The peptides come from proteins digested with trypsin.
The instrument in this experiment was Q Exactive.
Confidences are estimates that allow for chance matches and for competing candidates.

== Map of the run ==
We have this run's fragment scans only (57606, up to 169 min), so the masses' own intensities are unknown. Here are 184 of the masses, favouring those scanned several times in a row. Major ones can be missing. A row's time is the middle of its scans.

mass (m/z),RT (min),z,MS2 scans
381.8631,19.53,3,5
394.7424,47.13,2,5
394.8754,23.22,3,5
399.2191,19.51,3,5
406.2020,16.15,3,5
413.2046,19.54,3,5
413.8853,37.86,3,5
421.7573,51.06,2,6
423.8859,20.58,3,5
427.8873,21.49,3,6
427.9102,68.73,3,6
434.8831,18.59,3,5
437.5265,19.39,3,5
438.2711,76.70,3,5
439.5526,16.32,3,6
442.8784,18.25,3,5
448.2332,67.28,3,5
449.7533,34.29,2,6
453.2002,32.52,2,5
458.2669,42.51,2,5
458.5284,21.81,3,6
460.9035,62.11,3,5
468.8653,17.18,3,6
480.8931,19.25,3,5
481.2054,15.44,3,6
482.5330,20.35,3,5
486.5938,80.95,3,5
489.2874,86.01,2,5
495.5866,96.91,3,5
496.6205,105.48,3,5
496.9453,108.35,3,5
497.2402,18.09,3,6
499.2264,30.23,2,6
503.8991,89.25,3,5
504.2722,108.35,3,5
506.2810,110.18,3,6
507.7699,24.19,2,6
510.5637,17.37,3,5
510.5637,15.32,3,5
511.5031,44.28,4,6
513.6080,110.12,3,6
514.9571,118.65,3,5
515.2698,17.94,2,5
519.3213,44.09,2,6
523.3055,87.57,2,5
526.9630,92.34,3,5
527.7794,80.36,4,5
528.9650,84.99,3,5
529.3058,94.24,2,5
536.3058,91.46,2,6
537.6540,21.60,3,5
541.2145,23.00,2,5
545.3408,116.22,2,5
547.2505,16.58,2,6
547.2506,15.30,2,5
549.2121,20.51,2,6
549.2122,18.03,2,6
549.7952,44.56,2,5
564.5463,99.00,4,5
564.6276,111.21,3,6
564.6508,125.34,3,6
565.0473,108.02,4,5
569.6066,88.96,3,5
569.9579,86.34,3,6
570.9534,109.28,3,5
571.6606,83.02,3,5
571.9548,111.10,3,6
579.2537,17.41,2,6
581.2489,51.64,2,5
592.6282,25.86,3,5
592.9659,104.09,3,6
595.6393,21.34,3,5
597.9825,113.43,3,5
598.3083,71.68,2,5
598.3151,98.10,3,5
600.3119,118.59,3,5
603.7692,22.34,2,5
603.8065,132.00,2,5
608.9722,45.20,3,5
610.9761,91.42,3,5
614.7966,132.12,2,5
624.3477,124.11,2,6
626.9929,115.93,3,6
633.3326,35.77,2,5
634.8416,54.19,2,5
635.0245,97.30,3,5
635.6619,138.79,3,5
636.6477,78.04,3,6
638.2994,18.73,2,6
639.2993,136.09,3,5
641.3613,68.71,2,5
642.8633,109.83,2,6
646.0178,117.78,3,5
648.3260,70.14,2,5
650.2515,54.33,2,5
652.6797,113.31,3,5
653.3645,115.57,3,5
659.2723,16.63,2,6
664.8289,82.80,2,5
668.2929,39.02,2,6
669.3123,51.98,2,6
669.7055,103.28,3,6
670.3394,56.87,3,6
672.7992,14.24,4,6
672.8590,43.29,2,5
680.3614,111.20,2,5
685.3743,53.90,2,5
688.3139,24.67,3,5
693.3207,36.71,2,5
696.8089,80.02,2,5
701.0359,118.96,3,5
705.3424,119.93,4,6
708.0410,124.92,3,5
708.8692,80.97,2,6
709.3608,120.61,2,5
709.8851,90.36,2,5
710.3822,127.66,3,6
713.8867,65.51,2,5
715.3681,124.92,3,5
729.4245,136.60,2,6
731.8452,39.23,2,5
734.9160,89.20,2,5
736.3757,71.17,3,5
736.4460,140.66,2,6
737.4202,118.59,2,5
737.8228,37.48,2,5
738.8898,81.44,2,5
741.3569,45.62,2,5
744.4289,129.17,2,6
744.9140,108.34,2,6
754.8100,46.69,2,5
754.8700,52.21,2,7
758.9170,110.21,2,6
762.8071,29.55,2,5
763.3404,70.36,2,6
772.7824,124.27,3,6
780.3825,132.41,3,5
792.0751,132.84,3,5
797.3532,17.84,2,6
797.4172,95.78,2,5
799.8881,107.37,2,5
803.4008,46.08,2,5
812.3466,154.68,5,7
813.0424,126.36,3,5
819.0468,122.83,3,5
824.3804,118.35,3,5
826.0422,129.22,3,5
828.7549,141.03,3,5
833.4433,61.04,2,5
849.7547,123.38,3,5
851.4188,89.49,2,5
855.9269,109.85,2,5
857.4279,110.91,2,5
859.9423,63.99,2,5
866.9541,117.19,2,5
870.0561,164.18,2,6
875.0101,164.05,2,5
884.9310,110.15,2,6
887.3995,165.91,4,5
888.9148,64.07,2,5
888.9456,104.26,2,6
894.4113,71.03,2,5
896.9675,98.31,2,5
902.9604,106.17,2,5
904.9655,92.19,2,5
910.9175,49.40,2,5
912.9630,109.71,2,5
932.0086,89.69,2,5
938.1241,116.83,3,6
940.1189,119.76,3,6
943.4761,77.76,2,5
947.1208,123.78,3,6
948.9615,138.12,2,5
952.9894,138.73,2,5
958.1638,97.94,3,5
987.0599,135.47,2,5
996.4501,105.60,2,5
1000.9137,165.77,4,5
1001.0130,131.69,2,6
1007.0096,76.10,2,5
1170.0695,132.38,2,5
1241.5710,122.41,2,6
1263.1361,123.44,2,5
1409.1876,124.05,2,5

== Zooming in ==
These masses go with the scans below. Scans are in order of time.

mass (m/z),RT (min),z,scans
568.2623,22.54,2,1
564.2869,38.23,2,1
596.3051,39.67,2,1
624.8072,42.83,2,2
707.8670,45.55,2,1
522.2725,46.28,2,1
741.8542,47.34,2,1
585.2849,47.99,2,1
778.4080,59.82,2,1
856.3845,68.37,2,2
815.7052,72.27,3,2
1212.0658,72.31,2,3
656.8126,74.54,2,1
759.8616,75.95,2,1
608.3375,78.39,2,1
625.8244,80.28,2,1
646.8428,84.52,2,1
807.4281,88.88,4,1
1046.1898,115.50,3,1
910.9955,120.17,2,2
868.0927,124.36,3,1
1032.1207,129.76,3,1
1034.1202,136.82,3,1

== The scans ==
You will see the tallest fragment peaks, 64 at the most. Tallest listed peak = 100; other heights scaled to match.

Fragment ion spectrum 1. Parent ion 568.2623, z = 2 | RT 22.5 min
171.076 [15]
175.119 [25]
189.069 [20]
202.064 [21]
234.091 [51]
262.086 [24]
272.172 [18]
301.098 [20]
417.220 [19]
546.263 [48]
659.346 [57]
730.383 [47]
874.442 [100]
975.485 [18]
Assigned peaks:
175.119	y1 +R
417.220	y3 +NQ
546.263	y4 +E
659.346	y5 +L
730.383	y6 +A
874.442	y8 +GS
975.485	y9 +T
262.086	b2 +C(+57.02)T
301.098	b3-H2O
234.091	a2
Leading candidate: C(+57.02)TGSALENQR
How sure: 0.99
Other possibilities: none close

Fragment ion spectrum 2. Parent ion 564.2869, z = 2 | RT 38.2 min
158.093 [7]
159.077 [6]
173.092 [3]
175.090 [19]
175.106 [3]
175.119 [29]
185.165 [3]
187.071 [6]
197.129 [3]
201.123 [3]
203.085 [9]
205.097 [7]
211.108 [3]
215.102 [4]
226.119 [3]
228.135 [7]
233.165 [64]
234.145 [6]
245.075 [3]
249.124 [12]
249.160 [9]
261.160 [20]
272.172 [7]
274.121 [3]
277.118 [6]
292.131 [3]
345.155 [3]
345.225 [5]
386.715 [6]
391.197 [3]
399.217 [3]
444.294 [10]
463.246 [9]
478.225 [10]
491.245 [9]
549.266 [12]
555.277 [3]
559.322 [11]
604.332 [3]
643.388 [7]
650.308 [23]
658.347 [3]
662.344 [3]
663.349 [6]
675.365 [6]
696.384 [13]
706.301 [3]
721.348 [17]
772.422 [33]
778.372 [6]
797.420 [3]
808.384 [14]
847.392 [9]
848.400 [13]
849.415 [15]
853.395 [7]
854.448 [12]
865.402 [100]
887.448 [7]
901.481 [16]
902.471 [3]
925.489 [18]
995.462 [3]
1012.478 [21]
Assigned peaks:
175.119	y1 +R
345.225	y3 +LG
444.294	y4 +V
559.322	y5 +D
696.384	y6 +H
797.420	y7 +T
399.217	y7 2+
854.448	y8 +G
925.489	y9 +A
463.246	y9 2+
203.085	b2 +AM
274.121	b3 +A
158.093	y1-NH3
175.090	a2
555.277	p-H2O 2+
Leading candidate: AMAGTHDVLGR
How sure: 0.99
Other possibilities: none close

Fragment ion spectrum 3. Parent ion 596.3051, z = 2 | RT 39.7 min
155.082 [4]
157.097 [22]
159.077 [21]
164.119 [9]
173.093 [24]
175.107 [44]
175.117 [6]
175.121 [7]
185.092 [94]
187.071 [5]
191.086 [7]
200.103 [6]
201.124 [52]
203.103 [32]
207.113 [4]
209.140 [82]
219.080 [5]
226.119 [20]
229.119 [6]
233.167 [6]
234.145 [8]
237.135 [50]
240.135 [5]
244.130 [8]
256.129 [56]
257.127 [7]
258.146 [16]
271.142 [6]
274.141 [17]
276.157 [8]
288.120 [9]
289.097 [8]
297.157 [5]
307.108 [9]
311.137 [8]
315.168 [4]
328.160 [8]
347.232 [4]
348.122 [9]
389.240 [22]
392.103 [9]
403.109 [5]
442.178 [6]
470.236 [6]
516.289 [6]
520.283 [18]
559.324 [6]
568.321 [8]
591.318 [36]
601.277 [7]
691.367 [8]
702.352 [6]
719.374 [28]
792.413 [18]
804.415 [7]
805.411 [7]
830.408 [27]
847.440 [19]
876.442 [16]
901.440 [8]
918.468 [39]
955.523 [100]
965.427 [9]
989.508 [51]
Assigned peaks:
276.157	y2 +EK
389.240	y3 +L
520.283	y4 +M
591.318	y5 +A
719.374	y6 +Q
847.440	y7 +Q
918.468	y8 +A
989.508	y9 +A
203.103	b2 +TT
274.141	b3 +A
258.146	y2-H2O
702.352	y6-NH3
830.408	y7-NH3
901.440	y8-NH3
185.092	b2-H2O
256.129	b3-H2O
175.107	a2
155.082	internal TA-H2O
173.093	internal TA
200.103	internal AQ
226.119	internal TAA-H2O
244.130	internal TAA
257.127	internal QQ
271.142	internal AAQ
328.160	internal AQQ
Leading candidate: TTAAQQAMLEK
How sure: 0.99
Other possibilities: none close

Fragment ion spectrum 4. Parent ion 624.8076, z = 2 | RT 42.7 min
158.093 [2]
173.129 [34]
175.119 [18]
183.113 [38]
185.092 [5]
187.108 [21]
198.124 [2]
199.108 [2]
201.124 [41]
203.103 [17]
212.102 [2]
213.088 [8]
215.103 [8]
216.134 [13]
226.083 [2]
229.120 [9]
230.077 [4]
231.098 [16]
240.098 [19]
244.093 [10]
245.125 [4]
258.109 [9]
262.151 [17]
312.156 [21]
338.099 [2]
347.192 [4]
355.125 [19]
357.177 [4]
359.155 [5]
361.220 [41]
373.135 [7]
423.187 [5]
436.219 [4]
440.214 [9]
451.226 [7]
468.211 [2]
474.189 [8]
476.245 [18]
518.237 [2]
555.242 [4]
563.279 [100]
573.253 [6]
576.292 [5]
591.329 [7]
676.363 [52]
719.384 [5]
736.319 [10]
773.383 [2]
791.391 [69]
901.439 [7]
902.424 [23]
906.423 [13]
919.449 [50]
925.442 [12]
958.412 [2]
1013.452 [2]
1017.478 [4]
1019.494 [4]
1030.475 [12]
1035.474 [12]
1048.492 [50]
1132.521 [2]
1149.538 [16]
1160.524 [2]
Assigned peaks:
175.119	y1 +R
262.151	y2 +S
361.220	y3 +V
476.245	y4 +D
563.279	y5 +S
676.363	y6 +I
791.391	y7 +D
919.449	y8 +Q
1048.492	y9 +E
1149.538	y10 +T
201.124	b2 +VT
573.253	b5 +EQD
158.093	y1-NH3
245.125	y2-NH3
773.383	y7-H2O
901.439	y8-H2O
902.424	y8-NH3
451.226	y8-H2O 2+
1030.475	y9-H2O
1132.521	y10-NH3
183.113	b2-H2O
312.156	b3-H2O
440.214	b4-H2O
555.242	b5-H2O
173.129	a2
187.108	internal VS
203.103	internal TE-CO
213.088	internal TE-H2O
215.103	internal DV
229.120	internal DI
231.098	internal TE
240.098	internal EQ-H2O
244.093	internal QD
258.109	internal EQ
355.125	internal EQD-H2O
357.177	internal QDI
359.155	internal TEQ
373.135	internal EQD
Leading candidate: VTEQDISDVSR
How sure: 0.99
Other possibilities: none close

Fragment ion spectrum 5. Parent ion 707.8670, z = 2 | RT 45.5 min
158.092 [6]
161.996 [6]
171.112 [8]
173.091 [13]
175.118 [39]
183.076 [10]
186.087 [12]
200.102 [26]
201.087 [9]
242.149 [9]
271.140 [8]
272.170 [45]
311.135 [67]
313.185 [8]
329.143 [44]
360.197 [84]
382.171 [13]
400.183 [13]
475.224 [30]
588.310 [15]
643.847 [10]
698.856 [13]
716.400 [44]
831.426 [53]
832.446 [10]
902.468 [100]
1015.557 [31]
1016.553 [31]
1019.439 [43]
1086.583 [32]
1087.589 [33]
Assigned peaks:
175.118	y1 +R
360.197	y3 +GQ
475.224	y4 +D
588.310	y5 +L
716.400	y6 +K
831.426	y7 +D
902.468	y8 +A
1015.557	y9 +L
1086.583	y10 +A
201.087	b2 +EA
329.143	b3 +Q
400.183	b4 +A
158.092	y1-NH3
183.076	b2-H2O
311.135	b3-H2O
382.171	b4-H2O
173.091	a2
698.856	p-H2O 2+
186.087	internal GQ
200.102	internal AQ
271.140	internal AQA
313.185	internal QAL
1016.553	y9 13C
1087.589	y10 13C
Leading candidate: EAQALADKLDGQR
How sure: 0.99
Other possibilities: none close

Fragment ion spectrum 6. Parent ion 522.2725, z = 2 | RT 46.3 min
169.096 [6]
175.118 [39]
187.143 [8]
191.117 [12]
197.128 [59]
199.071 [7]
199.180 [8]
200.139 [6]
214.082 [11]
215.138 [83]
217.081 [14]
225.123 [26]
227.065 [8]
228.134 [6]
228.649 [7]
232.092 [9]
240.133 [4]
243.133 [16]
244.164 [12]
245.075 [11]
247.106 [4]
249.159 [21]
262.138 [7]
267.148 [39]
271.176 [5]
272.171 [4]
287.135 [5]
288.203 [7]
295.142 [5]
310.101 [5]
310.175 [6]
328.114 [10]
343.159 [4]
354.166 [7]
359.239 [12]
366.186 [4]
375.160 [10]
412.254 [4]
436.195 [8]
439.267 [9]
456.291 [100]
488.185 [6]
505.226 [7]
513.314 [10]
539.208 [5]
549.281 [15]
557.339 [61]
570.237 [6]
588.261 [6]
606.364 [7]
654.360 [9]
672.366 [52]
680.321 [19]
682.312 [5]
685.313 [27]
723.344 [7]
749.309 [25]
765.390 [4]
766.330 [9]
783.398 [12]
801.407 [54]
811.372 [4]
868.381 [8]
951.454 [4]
Assigned peaks:
175.118	y1 +R
288.203	y2 +I
359.239	y3 +A
456.291	y4 +P
228.649	y4 2+
557.339	y5 +T
672.366	y6 +D
801.407	y7 +E
243.133	b2 +EL
271.176	y2-NH3
439.267	y4-NH3
654.360	y6-H2O
783.398	y7-H2O
225.123	b2-H2O
354.166	b3-H2O
570.237	b5-H2O
215.138	a2
169.096	internal PA
199.071	internal DT-H2O
217.081	internal DT
227.065	internal ED-H2O
245.075	internal ED
Leading candidate: ELEDTPAIR
How sure: 0.99
Other possibilities: none close

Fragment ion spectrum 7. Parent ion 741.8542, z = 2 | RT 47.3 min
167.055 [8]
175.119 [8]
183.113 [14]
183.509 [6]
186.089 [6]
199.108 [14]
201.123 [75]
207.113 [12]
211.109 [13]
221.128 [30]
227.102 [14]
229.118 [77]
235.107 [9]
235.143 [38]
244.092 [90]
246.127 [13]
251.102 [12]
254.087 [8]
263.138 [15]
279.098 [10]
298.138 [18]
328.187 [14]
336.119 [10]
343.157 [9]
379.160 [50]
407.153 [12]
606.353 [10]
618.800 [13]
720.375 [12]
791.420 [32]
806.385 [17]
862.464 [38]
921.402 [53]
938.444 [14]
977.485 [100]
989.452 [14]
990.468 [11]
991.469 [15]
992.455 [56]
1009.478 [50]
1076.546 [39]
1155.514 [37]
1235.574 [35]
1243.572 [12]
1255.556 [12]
Assigned peaks:
606.353	y6
720.375	y7 +N
791.420	y8 +A
862.464	y9 +A
977.485	y10 +D
1076.546	y11 +V
244.092	b3 +AGD
407.153	b4 +Y
379.160	a4
336.119	internal GDY
Leading candidate: AGDYVDAANTSGTIK
How sure: 0.99
Other possibilities: none close

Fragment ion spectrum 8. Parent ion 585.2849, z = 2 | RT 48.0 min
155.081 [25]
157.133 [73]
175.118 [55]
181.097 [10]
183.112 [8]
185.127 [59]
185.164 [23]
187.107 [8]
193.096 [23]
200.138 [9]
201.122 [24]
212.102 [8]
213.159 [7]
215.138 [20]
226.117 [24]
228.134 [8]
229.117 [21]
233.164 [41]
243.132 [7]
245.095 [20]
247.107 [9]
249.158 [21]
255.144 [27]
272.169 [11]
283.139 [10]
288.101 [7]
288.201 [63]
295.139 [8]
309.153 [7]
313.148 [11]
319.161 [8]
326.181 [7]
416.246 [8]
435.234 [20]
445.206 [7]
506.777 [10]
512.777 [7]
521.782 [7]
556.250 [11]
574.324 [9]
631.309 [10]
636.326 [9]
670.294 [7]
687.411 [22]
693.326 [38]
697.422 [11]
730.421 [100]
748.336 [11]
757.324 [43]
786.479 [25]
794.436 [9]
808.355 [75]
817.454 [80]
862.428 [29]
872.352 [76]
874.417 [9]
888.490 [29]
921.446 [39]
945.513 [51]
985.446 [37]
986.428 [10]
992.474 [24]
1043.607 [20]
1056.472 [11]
Assigned peaks:
175.118	y1 +R
556.250	y4 +AM(+15.99)Y
670.294	y5 +N
757.324	y6 +S
872.352	y7 +D
1056.472	y9 +AI
185.127	b2 +LA
693.326	y6-CH4SO
808.355	y7-CH4SO
992.474	y9-CH4SO
157.133	a2
Leading candidate: LAIDSNAM(+15.99)YR
How sure: 0.99
Other possibilities: none close

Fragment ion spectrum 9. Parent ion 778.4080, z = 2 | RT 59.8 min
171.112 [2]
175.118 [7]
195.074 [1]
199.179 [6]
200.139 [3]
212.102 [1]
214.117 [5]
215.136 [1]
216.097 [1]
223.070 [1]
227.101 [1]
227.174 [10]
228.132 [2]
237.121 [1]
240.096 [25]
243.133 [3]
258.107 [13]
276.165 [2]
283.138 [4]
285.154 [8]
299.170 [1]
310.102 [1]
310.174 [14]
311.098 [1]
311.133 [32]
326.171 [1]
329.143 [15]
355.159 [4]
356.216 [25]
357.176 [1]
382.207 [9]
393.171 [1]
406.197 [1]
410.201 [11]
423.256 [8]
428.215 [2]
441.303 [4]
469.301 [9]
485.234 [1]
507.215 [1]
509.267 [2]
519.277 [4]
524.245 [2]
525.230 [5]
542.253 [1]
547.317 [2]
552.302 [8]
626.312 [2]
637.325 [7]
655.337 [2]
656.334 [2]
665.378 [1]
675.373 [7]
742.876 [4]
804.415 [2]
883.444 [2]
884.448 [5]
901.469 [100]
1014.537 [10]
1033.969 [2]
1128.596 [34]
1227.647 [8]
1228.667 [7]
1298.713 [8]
Assigned peaks:
175.118	y1 +R
276.165	y2 +T
547.317	y5 +SAI
675.373	y6 +Q
804.415	y7 +E
901.469	y8 +P
1128.596	y10 +NI
258.107	b2 +EQ
329.143	b3 +A
428.215	b4 +V
542.253	b5 +N
655.337	b6 +I
884.448	y8-NH3
240.096	b2-H2O
311.133	b3-H2O
410.201	b4-H2O
524.245	b5-H2O
525.230	b5-NH3
637.325	b6-H2O
171.112	internal AV
200.139	internal NI-CO
214.117	internal VN
215.136	internal IT
216.097	internal QS
227.101	internal PE
228.132	internal NI
285.154	internal AVN
299.170	internal QAV
355.159	internal PEQ
626.312	internal PEQSAI
Leading candidate: EQAVNIPEQSAITR
How sure: 0.99
Other possibilities: none close

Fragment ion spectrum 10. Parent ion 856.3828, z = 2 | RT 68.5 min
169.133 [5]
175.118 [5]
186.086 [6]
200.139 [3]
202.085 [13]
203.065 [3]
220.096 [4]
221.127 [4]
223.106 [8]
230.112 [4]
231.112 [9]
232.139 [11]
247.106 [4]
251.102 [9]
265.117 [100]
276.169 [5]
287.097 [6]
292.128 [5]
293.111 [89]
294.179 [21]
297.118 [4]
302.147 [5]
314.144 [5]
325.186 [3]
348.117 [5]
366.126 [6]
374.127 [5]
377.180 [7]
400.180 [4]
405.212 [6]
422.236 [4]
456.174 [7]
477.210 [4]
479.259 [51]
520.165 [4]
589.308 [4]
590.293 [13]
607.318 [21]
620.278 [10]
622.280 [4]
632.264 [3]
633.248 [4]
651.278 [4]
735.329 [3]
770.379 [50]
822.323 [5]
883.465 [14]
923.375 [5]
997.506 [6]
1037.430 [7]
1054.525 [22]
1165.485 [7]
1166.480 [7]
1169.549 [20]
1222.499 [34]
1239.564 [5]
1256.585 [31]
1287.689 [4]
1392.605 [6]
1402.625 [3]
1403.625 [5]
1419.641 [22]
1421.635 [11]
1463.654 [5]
Assigned peaks:
175.118	y1 +R
232.139	y2 +G
620.278	y5 +SWD
822.323	y7 +SD
923.375	y8 +T
1037.430	y9 +N
1165.485	y11 +GA
1222.499	y12 +G
1392.605	y14 +GI
1463.654	y15 +A
377.180	b4
231.112	b2-H2O
302.147	b3-H2O
221.127	a2
1166.480	y11 13C
Leading candidate: FTAGIGGANTSDSWDGR
How sure: 0.99
Other possibilities: none close

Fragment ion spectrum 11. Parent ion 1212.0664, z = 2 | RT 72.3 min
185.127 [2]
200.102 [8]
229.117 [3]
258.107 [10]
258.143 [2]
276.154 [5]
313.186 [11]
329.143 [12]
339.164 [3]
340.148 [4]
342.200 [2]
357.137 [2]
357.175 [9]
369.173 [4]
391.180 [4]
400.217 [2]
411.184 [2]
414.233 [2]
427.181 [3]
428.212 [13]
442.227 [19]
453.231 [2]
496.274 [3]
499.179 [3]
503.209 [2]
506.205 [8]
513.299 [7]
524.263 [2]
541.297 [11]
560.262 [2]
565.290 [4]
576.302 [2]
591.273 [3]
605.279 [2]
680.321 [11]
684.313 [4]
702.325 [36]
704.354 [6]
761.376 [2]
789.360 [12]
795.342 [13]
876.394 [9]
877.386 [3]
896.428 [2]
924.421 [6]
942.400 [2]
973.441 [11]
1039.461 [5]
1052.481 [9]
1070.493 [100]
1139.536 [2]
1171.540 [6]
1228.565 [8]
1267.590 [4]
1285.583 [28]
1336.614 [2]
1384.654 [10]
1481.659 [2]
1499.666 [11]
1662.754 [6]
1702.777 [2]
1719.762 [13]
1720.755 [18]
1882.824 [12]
Assigned peaks:
276.154	y2 +EK
391.180	y3 +D
506.205	y4 +D
605.279	y5 +V
702.325	y6 +P
789.360	y7 +S
876.394	y8 +S
973.441	y9 +P
1070.493	y10 +P
1171.540	y11 +T
1228.565	y12 +G
1285.583	y13 +G
1384.654	y14 +V
1499.666	y15 +D
1662.754	y16 +Y
1719.762	y17 +G
1882.824	y18 +Y
185.127	b2 +IA
313.186	b3 +Q
442.227	b4 +E
541.297	b5 +V
704.354	b6 +Y
761.376	b7 +G
1039.461	b9 +YD
258.143	y2-H2O
684.313	y6-H2O
1052.481	y10-H2O
1481.659	y15-H2O
524.263	b5-NH3
1336.614	b13-NH3
414.233	a4
513.299	a5
200.102	internal AQ
229.117	internal EV
258.107	internal QE
329.143	internal AQE
339.164	internal QEV-H2O
357.175	internal QEV
369.173	internal PPSS
427.181	internal PVDD
428.212	internal AQEV
499.179	internal YGYD
1720.755	y17 13C
Leading candidate: IAQEVYGYDVGGTPPSSPVDDEK
How sure: 0.99
Other possibilities: none close

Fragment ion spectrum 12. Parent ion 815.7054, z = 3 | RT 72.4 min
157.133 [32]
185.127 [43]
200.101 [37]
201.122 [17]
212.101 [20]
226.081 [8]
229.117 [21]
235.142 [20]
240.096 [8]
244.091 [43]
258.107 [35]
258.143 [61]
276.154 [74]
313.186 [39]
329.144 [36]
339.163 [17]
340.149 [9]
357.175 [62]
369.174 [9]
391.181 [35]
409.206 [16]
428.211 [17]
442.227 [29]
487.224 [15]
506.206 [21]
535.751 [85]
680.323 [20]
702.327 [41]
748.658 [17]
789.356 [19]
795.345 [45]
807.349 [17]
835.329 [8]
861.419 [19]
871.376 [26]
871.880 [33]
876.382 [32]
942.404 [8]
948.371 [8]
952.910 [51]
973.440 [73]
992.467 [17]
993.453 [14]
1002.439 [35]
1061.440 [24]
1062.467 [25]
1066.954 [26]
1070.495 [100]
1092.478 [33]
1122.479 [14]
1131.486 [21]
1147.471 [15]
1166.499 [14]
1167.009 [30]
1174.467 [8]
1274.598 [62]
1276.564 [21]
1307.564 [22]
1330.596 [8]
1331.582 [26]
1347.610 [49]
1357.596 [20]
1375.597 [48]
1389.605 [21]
Relative to scan 11, this peptide measures about 21.98 Da heavier. Recurring here: scan 11's y2, y3, y4, y6, y7, y8, y9 and y10. Moved by the same mass: that scan's b9 to 1061.440.
Assigned peaks:
276.154	y2 +EK
391.181	y3 +D
506.206	y4 +D
702.327	y6 +PV
789.356	y7 +S
876.382	y8 +S
973.440	y9 +P
487.224	y9 2+
1070.495	y10 +P
535.751	y10 2+
871.376	y17 2+
952.910	y18 2+ +Y
1002.439	y19 2+ +V
1066.954	y20 2+ +E
1166.499	y22 2+ +AQ
185.127	b2 +IA
313.186	b3 +Q
442.227	b4 +E
1061.440	b9
1375.597	b13
258.143	y2-H2O
1122.479	y21-NH3 2+
1357.596	b13-H2O
157.133	a2
1347.610	a13
200.101	internal AQ
201.122	internal EV-CO
229.117	internal EV
240.096	internal QE-H2O
258.107	internal QE
329.144	internal AQE
339.163	internal QEV-H2O
357.175	internal QEV
369.174	internal PPSS
428.211	internal AQEV
871.880	y17 2+ 13C
1167.009	y22 2+ 13C
Leading candidate: IAQEVYGYDVGGTPPSSPVDDEK + a sodium ion in place of a proton (+21.982 Da) (site open)
How sure: 0.90
Other possibilities: none close

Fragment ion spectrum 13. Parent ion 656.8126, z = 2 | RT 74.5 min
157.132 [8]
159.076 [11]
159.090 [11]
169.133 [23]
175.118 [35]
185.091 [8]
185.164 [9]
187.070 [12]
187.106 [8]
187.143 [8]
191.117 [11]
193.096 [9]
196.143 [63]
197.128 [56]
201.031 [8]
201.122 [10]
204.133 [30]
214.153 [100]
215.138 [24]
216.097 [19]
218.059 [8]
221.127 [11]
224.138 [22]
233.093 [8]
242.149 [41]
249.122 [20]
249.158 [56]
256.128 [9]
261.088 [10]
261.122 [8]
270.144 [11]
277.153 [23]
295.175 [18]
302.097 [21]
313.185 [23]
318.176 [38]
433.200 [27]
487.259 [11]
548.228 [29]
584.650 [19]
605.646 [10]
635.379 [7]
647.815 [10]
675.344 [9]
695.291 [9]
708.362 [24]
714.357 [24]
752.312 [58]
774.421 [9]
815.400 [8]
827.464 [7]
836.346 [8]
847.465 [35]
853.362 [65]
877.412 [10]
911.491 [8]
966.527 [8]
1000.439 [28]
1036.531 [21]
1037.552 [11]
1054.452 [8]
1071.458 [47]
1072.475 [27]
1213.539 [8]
Assigned peaks:
204.133	y2 +GK
318.176	y3 +N
433.200	y4 +D
548.228	y5 +D
695.291	y6 +F
752.312	y7 +G
853.362	y8 +T
1000.439	y9 +F
1071.458	y10 +A
242.149	b2 +QI
313.185	b3 +A
187.106	y2-NH3
836.346	y8-NH3
1054.452	y10-NH3
224.138	b2-H2O
295.175	b3-H2O
214.153	a2
159.076	internal TG
221.127	internal FT-CO
249.122	internal FT
Leading candidate: QIAFTGFDDNGK
How sure: 0.99
Other possibilities: none close

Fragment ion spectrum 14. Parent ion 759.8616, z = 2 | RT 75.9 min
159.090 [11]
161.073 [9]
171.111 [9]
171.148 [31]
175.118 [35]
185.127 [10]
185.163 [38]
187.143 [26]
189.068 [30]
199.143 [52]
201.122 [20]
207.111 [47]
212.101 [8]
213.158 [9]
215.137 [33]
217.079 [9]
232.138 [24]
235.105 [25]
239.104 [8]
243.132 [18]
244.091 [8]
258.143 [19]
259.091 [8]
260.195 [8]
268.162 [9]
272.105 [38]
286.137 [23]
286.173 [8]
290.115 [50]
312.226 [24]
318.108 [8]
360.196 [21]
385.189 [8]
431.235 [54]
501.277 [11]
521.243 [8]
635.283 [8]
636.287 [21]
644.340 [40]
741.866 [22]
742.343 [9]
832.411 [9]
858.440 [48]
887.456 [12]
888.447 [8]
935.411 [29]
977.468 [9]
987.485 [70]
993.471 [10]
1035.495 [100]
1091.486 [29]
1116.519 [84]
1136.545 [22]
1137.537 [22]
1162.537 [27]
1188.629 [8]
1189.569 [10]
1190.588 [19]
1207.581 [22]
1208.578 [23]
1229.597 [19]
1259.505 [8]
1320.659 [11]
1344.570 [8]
Assigned peaks:
175.118	y1 +R
232.138	y2 +G
360.196	y3 +Q
431.235	y4 +A
644.340	y6 +NV
858.440	y8 +VD
987.485	y9 +E
1116.519	y10 +E
1229.597	y11 +L
189.068	b2 +GM
290.115	b3 +T
272.105	b3-H2O
385.189	b4-H2O
742.343	b7-H2O
161.073	a2
Leading candidate: GMTLEEVDNVAQGR
How sure: 0.99
Other possibilities: none close

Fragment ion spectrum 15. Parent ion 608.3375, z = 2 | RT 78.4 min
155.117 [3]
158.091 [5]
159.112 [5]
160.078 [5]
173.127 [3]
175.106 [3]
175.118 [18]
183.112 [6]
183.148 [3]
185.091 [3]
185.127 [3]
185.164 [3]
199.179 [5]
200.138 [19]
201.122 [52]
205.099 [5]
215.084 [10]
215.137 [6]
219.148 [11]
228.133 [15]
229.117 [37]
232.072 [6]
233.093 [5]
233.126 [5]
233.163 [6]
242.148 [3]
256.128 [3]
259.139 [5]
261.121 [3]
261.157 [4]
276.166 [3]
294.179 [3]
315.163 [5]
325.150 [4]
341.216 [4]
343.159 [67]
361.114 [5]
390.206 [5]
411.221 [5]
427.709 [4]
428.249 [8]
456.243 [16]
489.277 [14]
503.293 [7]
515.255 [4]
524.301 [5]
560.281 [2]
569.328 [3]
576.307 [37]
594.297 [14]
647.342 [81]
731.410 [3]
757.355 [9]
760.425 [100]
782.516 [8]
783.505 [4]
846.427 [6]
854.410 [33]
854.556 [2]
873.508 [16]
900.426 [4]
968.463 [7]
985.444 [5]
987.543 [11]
Assigned peaks:
175.118	y1 +R
276.166	y2 +T
489.277	y5 +GGV
576.307	y6 +S
647.342	y7 +A
760.425	y8 +L
873.508	y9 +I
987.543	y10 +N
229.117	b2 +DL
343.159	b3 +N
456.243	b4 +I
569.328	b5 +L
158.091	y1-NH3
259.139	y2-NH3
428.249	y9-H2O 2+
325.150	b3-H2O
201.122	a2
315.163	a3
185.127	internal LA
200.138	internal LN-CO
228.133	internal LN
341.216	internal LNI
Leading candidate: DLNILASGGVTR
How sure: 0.99
Other possibilities: none close

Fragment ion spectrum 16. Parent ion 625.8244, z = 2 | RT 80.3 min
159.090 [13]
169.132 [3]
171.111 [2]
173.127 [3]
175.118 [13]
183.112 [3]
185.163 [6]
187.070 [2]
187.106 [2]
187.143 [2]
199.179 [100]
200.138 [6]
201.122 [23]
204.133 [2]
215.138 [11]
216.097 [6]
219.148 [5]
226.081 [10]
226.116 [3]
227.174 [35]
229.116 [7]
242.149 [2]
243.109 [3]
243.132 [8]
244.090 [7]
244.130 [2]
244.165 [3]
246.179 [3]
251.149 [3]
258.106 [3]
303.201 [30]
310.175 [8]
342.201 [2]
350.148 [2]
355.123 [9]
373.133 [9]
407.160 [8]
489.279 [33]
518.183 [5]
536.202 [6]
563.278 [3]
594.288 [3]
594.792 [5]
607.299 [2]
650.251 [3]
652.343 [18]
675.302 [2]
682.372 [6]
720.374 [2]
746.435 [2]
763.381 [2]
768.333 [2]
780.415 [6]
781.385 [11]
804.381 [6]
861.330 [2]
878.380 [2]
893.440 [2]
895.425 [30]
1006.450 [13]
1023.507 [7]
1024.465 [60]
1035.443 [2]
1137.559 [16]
Assigned peaks:
246.179	y2 +VK
303.201	y3 +G
489.279	y4 +W
652.343	y5 +Y
781.385	y6 +E
895.425	y7 +N
1024.465	y8 +E
1137.559	y9 +L
227.174	b2 +LL
763.381	y6-H2O
1006.450	y8-H2O
199.179	a2
215.138	internal LE-CO
216.097	internal EN-CO
226.081	internal EN-H2O
243.132	internal LE
244.090	internal EN
350.148	internal YW
355.123	internal ENE-H2O
373.133	internal ENE
159.090	immonium W
Leading candidate: LLENEYWGVK
How sure: 0.99
Other possibilities: none close

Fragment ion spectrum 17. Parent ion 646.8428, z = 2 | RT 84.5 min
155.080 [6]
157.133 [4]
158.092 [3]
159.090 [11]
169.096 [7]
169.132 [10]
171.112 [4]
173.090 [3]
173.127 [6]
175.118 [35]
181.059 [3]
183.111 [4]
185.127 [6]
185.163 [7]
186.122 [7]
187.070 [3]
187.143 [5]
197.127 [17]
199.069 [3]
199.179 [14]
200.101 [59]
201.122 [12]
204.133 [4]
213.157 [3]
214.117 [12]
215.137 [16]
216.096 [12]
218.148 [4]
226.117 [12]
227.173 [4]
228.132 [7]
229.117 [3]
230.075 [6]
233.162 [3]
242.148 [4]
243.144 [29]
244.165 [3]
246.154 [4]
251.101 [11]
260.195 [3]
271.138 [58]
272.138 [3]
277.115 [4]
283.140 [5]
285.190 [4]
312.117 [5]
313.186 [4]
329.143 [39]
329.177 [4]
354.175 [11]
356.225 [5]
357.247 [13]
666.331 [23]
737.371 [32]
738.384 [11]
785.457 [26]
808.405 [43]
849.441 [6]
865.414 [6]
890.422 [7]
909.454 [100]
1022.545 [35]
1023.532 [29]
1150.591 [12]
Assigned peaks:
175.118	y1 +R
246.154	y2 +A
666.331	y5 +C(+57.02)FL
737.371	y6 +A
808.405	y7 +A
909.454	y8 +T
1022.545	y9 +I
1150.591	y11 +GA
200.101	b3 +AAG
271.138	b4 +A
158.092	y1-NH3
243.144	a4
155.080	internal TA-H2O
157.133	internal AI-CO
173.090	internal TA
185.127	internal AI
187.143	internal IT-CO
197.127	internal IT-H2O
215.137	internal IT
242.148	internal GAI
313.186	internal AGAI
Leading candidate: AAGAITAAC(+57.02)FLAR
How sure: 0.99
Other possibilities: none close

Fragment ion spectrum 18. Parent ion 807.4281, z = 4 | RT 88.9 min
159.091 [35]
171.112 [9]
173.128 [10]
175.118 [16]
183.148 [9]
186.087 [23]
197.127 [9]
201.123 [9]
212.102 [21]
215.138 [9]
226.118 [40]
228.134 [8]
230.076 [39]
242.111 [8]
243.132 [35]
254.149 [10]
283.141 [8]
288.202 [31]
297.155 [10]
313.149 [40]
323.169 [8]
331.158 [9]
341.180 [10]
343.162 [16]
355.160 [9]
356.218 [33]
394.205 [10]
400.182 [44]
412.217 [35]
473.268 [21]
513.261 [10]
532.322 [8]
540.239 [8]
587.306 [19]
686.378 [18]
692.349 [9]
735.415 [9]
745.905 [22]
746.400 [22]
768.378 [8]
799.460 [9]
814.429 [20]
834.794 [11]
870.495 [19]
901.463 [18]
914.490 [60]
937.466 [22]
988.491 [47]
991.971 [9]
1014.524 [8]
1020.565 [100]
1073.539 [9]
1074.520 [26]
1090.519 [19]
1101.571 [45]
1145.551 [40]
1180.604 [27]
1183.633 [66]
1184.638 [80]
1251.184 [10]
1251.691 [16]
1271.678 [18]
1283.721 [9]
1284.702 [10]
Assigned peaks:
473.268	y5
587.306	y6 +N
686.378	y7 +V
799.460	y8 +L
870.495	y9 +A
1184.638	y12 +SNI
1283.721	y13 +V
1251.184	y25 2+
186.087	b2 +AN
283.141	b3 +P
228.134	y5-H2O 2+
1145.551	b12-NH3
1251.691	y25 2+ 13C
Leading candidate: ANPQANEPGGIIDKEASIHVSNIALVNPATGK with an M+1 precursor
How sure: 0.85
Other possibilities: none close

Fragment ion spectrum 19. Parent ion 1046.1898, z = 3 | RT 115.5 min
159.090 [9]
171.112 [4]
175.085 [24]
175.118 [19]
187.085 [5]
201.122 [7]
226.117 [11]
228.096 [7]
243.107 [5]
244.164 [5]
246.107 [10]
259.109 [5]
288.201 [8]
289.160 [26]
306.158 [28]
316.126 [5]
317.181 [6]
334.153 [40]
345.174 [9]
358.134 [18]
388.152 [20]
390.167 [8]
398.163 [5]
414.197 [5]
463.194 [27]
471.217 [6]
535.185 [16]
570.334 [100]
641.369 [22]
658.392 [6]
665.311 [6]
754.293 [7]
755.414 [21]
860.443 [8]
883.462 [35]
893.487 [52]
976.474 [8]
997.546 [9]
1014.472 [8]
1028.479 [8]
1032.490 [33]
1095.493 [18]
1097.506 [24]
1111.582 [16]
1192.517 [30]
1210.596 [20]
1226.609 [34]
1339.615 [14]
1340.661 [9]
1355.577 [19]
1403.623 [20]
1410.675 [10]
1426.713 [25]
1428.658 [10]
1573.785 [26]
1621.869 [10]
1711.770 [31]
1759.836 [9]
Assigned peaks:
175.118	y1 +R
289.160	y2 +N
570.334	y5 +PAI
641.369	y6 +A
755.414	y7 +N
883.462	y8 +Q
1111.582	y10 +DI
1226.609	y11 +D
1426.713	y13 +SL
1573.785	y14 +F
246.107	b3 +SSA
345.174	b4 +V
228.096	b3-H2O
414.197	b5-H2O
976.474	b11-H2O
317.181	a4
471.217	internal DIQN
Leading candidate: SSAVSTSVFGATGPQSVFSLDDIQNAPAINR
How sure: 0.90
Other possibilities: none close

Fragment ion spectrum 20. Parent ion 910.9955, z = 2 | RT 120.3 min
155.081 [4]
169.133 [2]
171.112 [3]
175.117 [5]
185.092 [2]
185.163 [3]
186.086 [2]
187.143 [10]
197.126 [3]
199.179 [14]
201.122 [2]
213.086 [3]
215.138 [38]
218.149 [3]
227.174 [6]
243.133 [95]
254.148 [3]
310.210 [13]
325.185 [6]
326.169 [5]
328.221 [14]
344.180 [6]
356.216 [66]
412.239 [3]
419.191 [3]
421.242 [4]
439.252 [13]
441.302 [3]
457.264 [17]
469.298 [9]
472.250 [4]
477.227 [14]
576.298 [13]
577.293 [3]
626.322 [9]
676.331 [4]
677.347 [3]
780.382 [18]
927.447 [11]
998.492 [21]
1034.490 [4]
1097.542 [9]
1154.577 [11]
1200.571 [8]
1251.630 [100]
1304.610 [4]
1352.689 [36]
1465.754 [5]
Assigned peaks:
218.149	y2 +AK
477.227	y5 +GSD
576.298	y6 +V
780.382	y8 +GF
927.447	y9 +F
998.492	y10 +A
1097.542	y11 +V
1154.577	y12 +G
1251.630	y13 +P
626.322	y13 2+
1352.689	y14 +T
1465.754	y15 +I
243.133	b2 +IE
356.216	b3 +L
469.298	b4 +I
201.122	y2-NH3
215.138	a2
328.221	a3
441.302	a4
155.081	internal PG
171.112	internal VA
199.179	internal LI-CO
227.174	internal LI
254.148	internal PGV
325.185	internal PGVA
457.264	internal ELIT
472.250	internal PGVAF
Leading candidate: IELITPGVAFGFVGSDAK
How sure: 0.99
Other possibilities: none close

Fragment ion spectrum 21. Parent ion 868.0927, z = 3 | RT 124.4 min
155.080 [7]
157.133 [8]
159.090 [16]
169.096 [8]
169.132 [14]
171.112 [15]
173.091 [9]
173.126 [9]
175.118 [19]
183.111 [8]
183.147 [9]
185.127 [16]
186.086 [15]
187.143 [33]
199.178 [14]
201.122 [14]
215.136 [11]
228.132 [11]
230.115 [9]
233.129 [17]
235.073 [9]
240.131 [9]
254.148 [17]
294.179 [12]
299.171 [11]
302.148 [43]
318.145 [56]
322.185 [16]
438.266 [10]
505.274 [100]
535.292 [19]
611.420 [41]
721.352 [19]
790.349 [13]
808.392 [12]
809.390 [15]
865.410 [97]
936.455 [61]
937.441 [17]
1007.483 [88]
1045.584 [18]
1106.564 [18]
Assigned peaks:
175.118	y1 +R
322.185	y2 +F
535.292	y4 +NV
721.352	y6 +AD
808.392	y7 +S
865.410	y8 +G
936.455	y9 +A
1007.483	y10 +A
1106.564	y11 +V
173.091	b2 +AT
809.390	b7
155.080	b2-H2O
302.148	b3-H2O
171.112	internal LG
186.086	internal NA
187.143	internal TL-CO
215.136	internal TL
228.132	internal QV
299.171	internal LGQ
Leading candidate: ATFFIDNATDTLGQVAAGSADNVFR with an M+1 precursor
How sure: 0.90
Other possibilities: none close

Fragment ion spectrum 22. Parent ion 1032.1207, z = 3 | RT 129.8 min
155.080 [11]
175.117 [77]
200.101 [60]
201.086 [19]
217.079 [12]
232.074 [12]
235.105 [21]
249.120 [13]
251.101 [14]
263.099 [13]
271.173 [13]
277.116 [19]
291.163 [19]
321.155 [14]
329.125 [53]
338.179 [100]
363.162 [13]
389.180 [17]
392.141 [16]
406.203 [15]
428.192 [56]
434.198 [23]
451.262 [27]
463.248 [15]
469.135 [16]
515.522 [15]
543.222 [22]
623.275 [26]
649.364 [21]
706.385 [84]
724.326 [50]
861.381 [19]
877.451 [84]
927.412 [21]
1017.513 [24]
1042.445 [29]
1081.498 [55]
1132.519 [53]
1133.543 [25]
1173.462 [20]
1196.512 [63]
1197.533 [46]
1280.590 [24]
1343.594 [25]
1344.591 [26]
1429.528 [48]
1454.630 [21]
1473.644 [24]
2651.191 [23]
Assigned peaks:
175.117	y1 +R
338.179	y2 +Y
451.262	y3 +L
649.364	y5 +PT
706.385	y6 +G
877.451	y8 +GN
1081.498	y10 +GM(+15.99)
1196.512	y11 +D
1343.594	y12 +F
363.162	b4
434.198	b5 +A
861.381	b9
321.155	y2-NH3
1132.519	y11-CH4SO
1454.630	y13-H2O
406.203	a5
329.125	internal APC(+57.02)
392.141	internal DFE
428.192	internal PC(+57.02)AV
1344.591	y12 13C
Leading candidate: AGSFAPC(+57.02)AVDEALADFEFDGM(+15.99)GNGPTLYR
How sure: 0.90
Other possibilities: none close

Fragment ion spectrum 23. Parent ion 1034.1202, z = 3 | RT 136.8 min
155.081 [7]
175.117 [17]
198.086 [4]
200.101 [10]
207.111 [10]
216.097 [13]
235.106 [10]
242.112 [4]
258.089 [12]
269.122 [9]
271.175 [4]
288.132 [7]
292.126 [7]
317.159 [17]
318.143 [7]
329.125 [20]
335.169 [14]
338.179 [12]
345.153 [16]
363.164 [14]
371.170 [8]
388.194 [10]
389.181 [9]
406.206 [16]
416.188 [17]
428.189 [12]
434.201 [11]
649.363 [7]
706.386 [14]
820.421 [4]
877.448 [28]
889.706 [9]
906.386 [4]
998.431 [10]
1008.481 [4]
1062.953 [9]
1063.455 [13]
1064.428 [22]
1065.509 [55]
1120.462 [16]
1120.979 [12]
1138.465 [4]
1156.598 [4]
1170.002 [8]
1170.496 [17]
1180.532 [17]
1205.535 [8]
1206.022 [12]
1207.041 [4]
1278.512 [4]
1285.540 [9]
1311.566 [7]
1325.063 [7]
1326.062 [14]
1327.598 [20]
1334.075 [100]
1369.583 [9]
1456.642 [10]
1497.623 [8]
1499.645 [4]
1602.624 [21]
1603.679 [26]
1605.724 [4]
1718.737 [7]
Against scan 22, the neutral mass is about 6.00 Da heavier. Shared peaks include scan 22's b4, b5, y1, y2, y5, y6 and y8.
Assigned peaks:
175.117	y1 +R
338.179	y2 +Y
649.363	y5 +PTL
706.386	y6 +G
820.421	y7 +N
877.448	y8 +G
1008.481	y9 +M
1065.509	y10 +G
1180.532	y11 +D
1327.598	y12 +F
1456.642	y13 +E
1603.679	y14 +F
906.386	y16 2+ +AD(+21.98)
998.431	y18 2+ +AL
1062.953	y19 2+ +E
1120.462	y20 2+ +D
1170.002	y21 2+ +V
1205.535	y22 2+ +A
1285.540	y23 2+ +C(+57.02)
1334.075	y24 2+ +P
1369.583	y25 2+ +A
216.097	b3 +AGS
363.164	b4 +F
434.201	b5 +A
1497.623	b15
1325.063	y24-H2O 2+
198.086	b3-H2O
345.153	b4-H2O
416.188	b5-H2O
335.169	a4
406.206	a5
155.081	internal GP
207.111	internal SF-CO
235.106	internal SF
258.089	internal PC(+57.02)
269.122	internal NGP
292.126	internal GSF
329.125	internal APC(+57.02)
1063.455	y19 2+ 13C
1170.496	y21 2+ 13C
Leading candidate: AGSFAPC(+57.02)AVDEALADFEFDGMGNGPTLYR + a sodium ion in place of a proton (+21.982 Da) (site open)
How sure: 0.90
Other possibilities: none close

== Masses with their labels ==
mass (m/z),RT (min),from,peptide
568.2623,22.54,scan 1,C(+57.02)TGSALENQR
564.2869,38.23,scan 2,AMAGTHDVLGR
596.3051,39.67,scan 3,TTAAQQAMLEK
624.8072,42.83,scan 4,VTEQDISDVSR
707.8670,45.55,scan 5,EAQALADKLDGQR
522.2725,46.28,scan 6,ELEDTPAIR
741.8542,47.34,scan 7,AGDYVDAANTSGTIK
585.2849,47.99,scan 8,LAIDSNAM(+15.99)YR
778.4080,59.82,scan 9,EQAVNIPEQSAITR
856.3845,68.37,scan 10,FTAGIGGANTSDSWDGR
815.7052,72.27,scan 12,IAQEVYGYDVGGTPPSSPVDDEK + a sodium ion in place of a proton (+21.982 Da) (site open)
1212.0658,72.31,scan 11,IAQEVYGYDVGGTPPSSPVDDEK
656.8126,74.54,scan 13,QIAFTGFDDNGK
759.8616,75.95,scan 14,GMTLEEVDNVAQGR
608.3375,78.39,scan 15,DLNILASGGVTR
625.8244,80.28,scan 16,LLENEYWGVK
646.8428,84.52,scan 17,AAGAITAAC(+57.02)FLAR
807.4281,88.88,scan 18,ANPQANEPGGIIDKEASIHVSNIALVNPATGK with an M+1 precursor
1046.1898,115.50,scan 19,SSAVSTSVFGATGPQSVFSLDDIQNAPAINR
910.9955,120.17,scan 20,IELITPGVAFGFVGSDAK
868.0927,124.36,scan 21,ATFFIDNATDTLGQVAAGSADNVFR with an M+1 precursor
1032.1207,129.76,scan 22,AGSFAPC(+57.02)AVDEALADFEFDGM(+15.99)GNGPTLYR
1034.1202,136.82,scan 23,"AGSFAPC(+57.02)AVDEALADFEFDGMGNGPTLYR, carrying a sodium ion in place of a proton (+21.982 Da) at an undetermined site"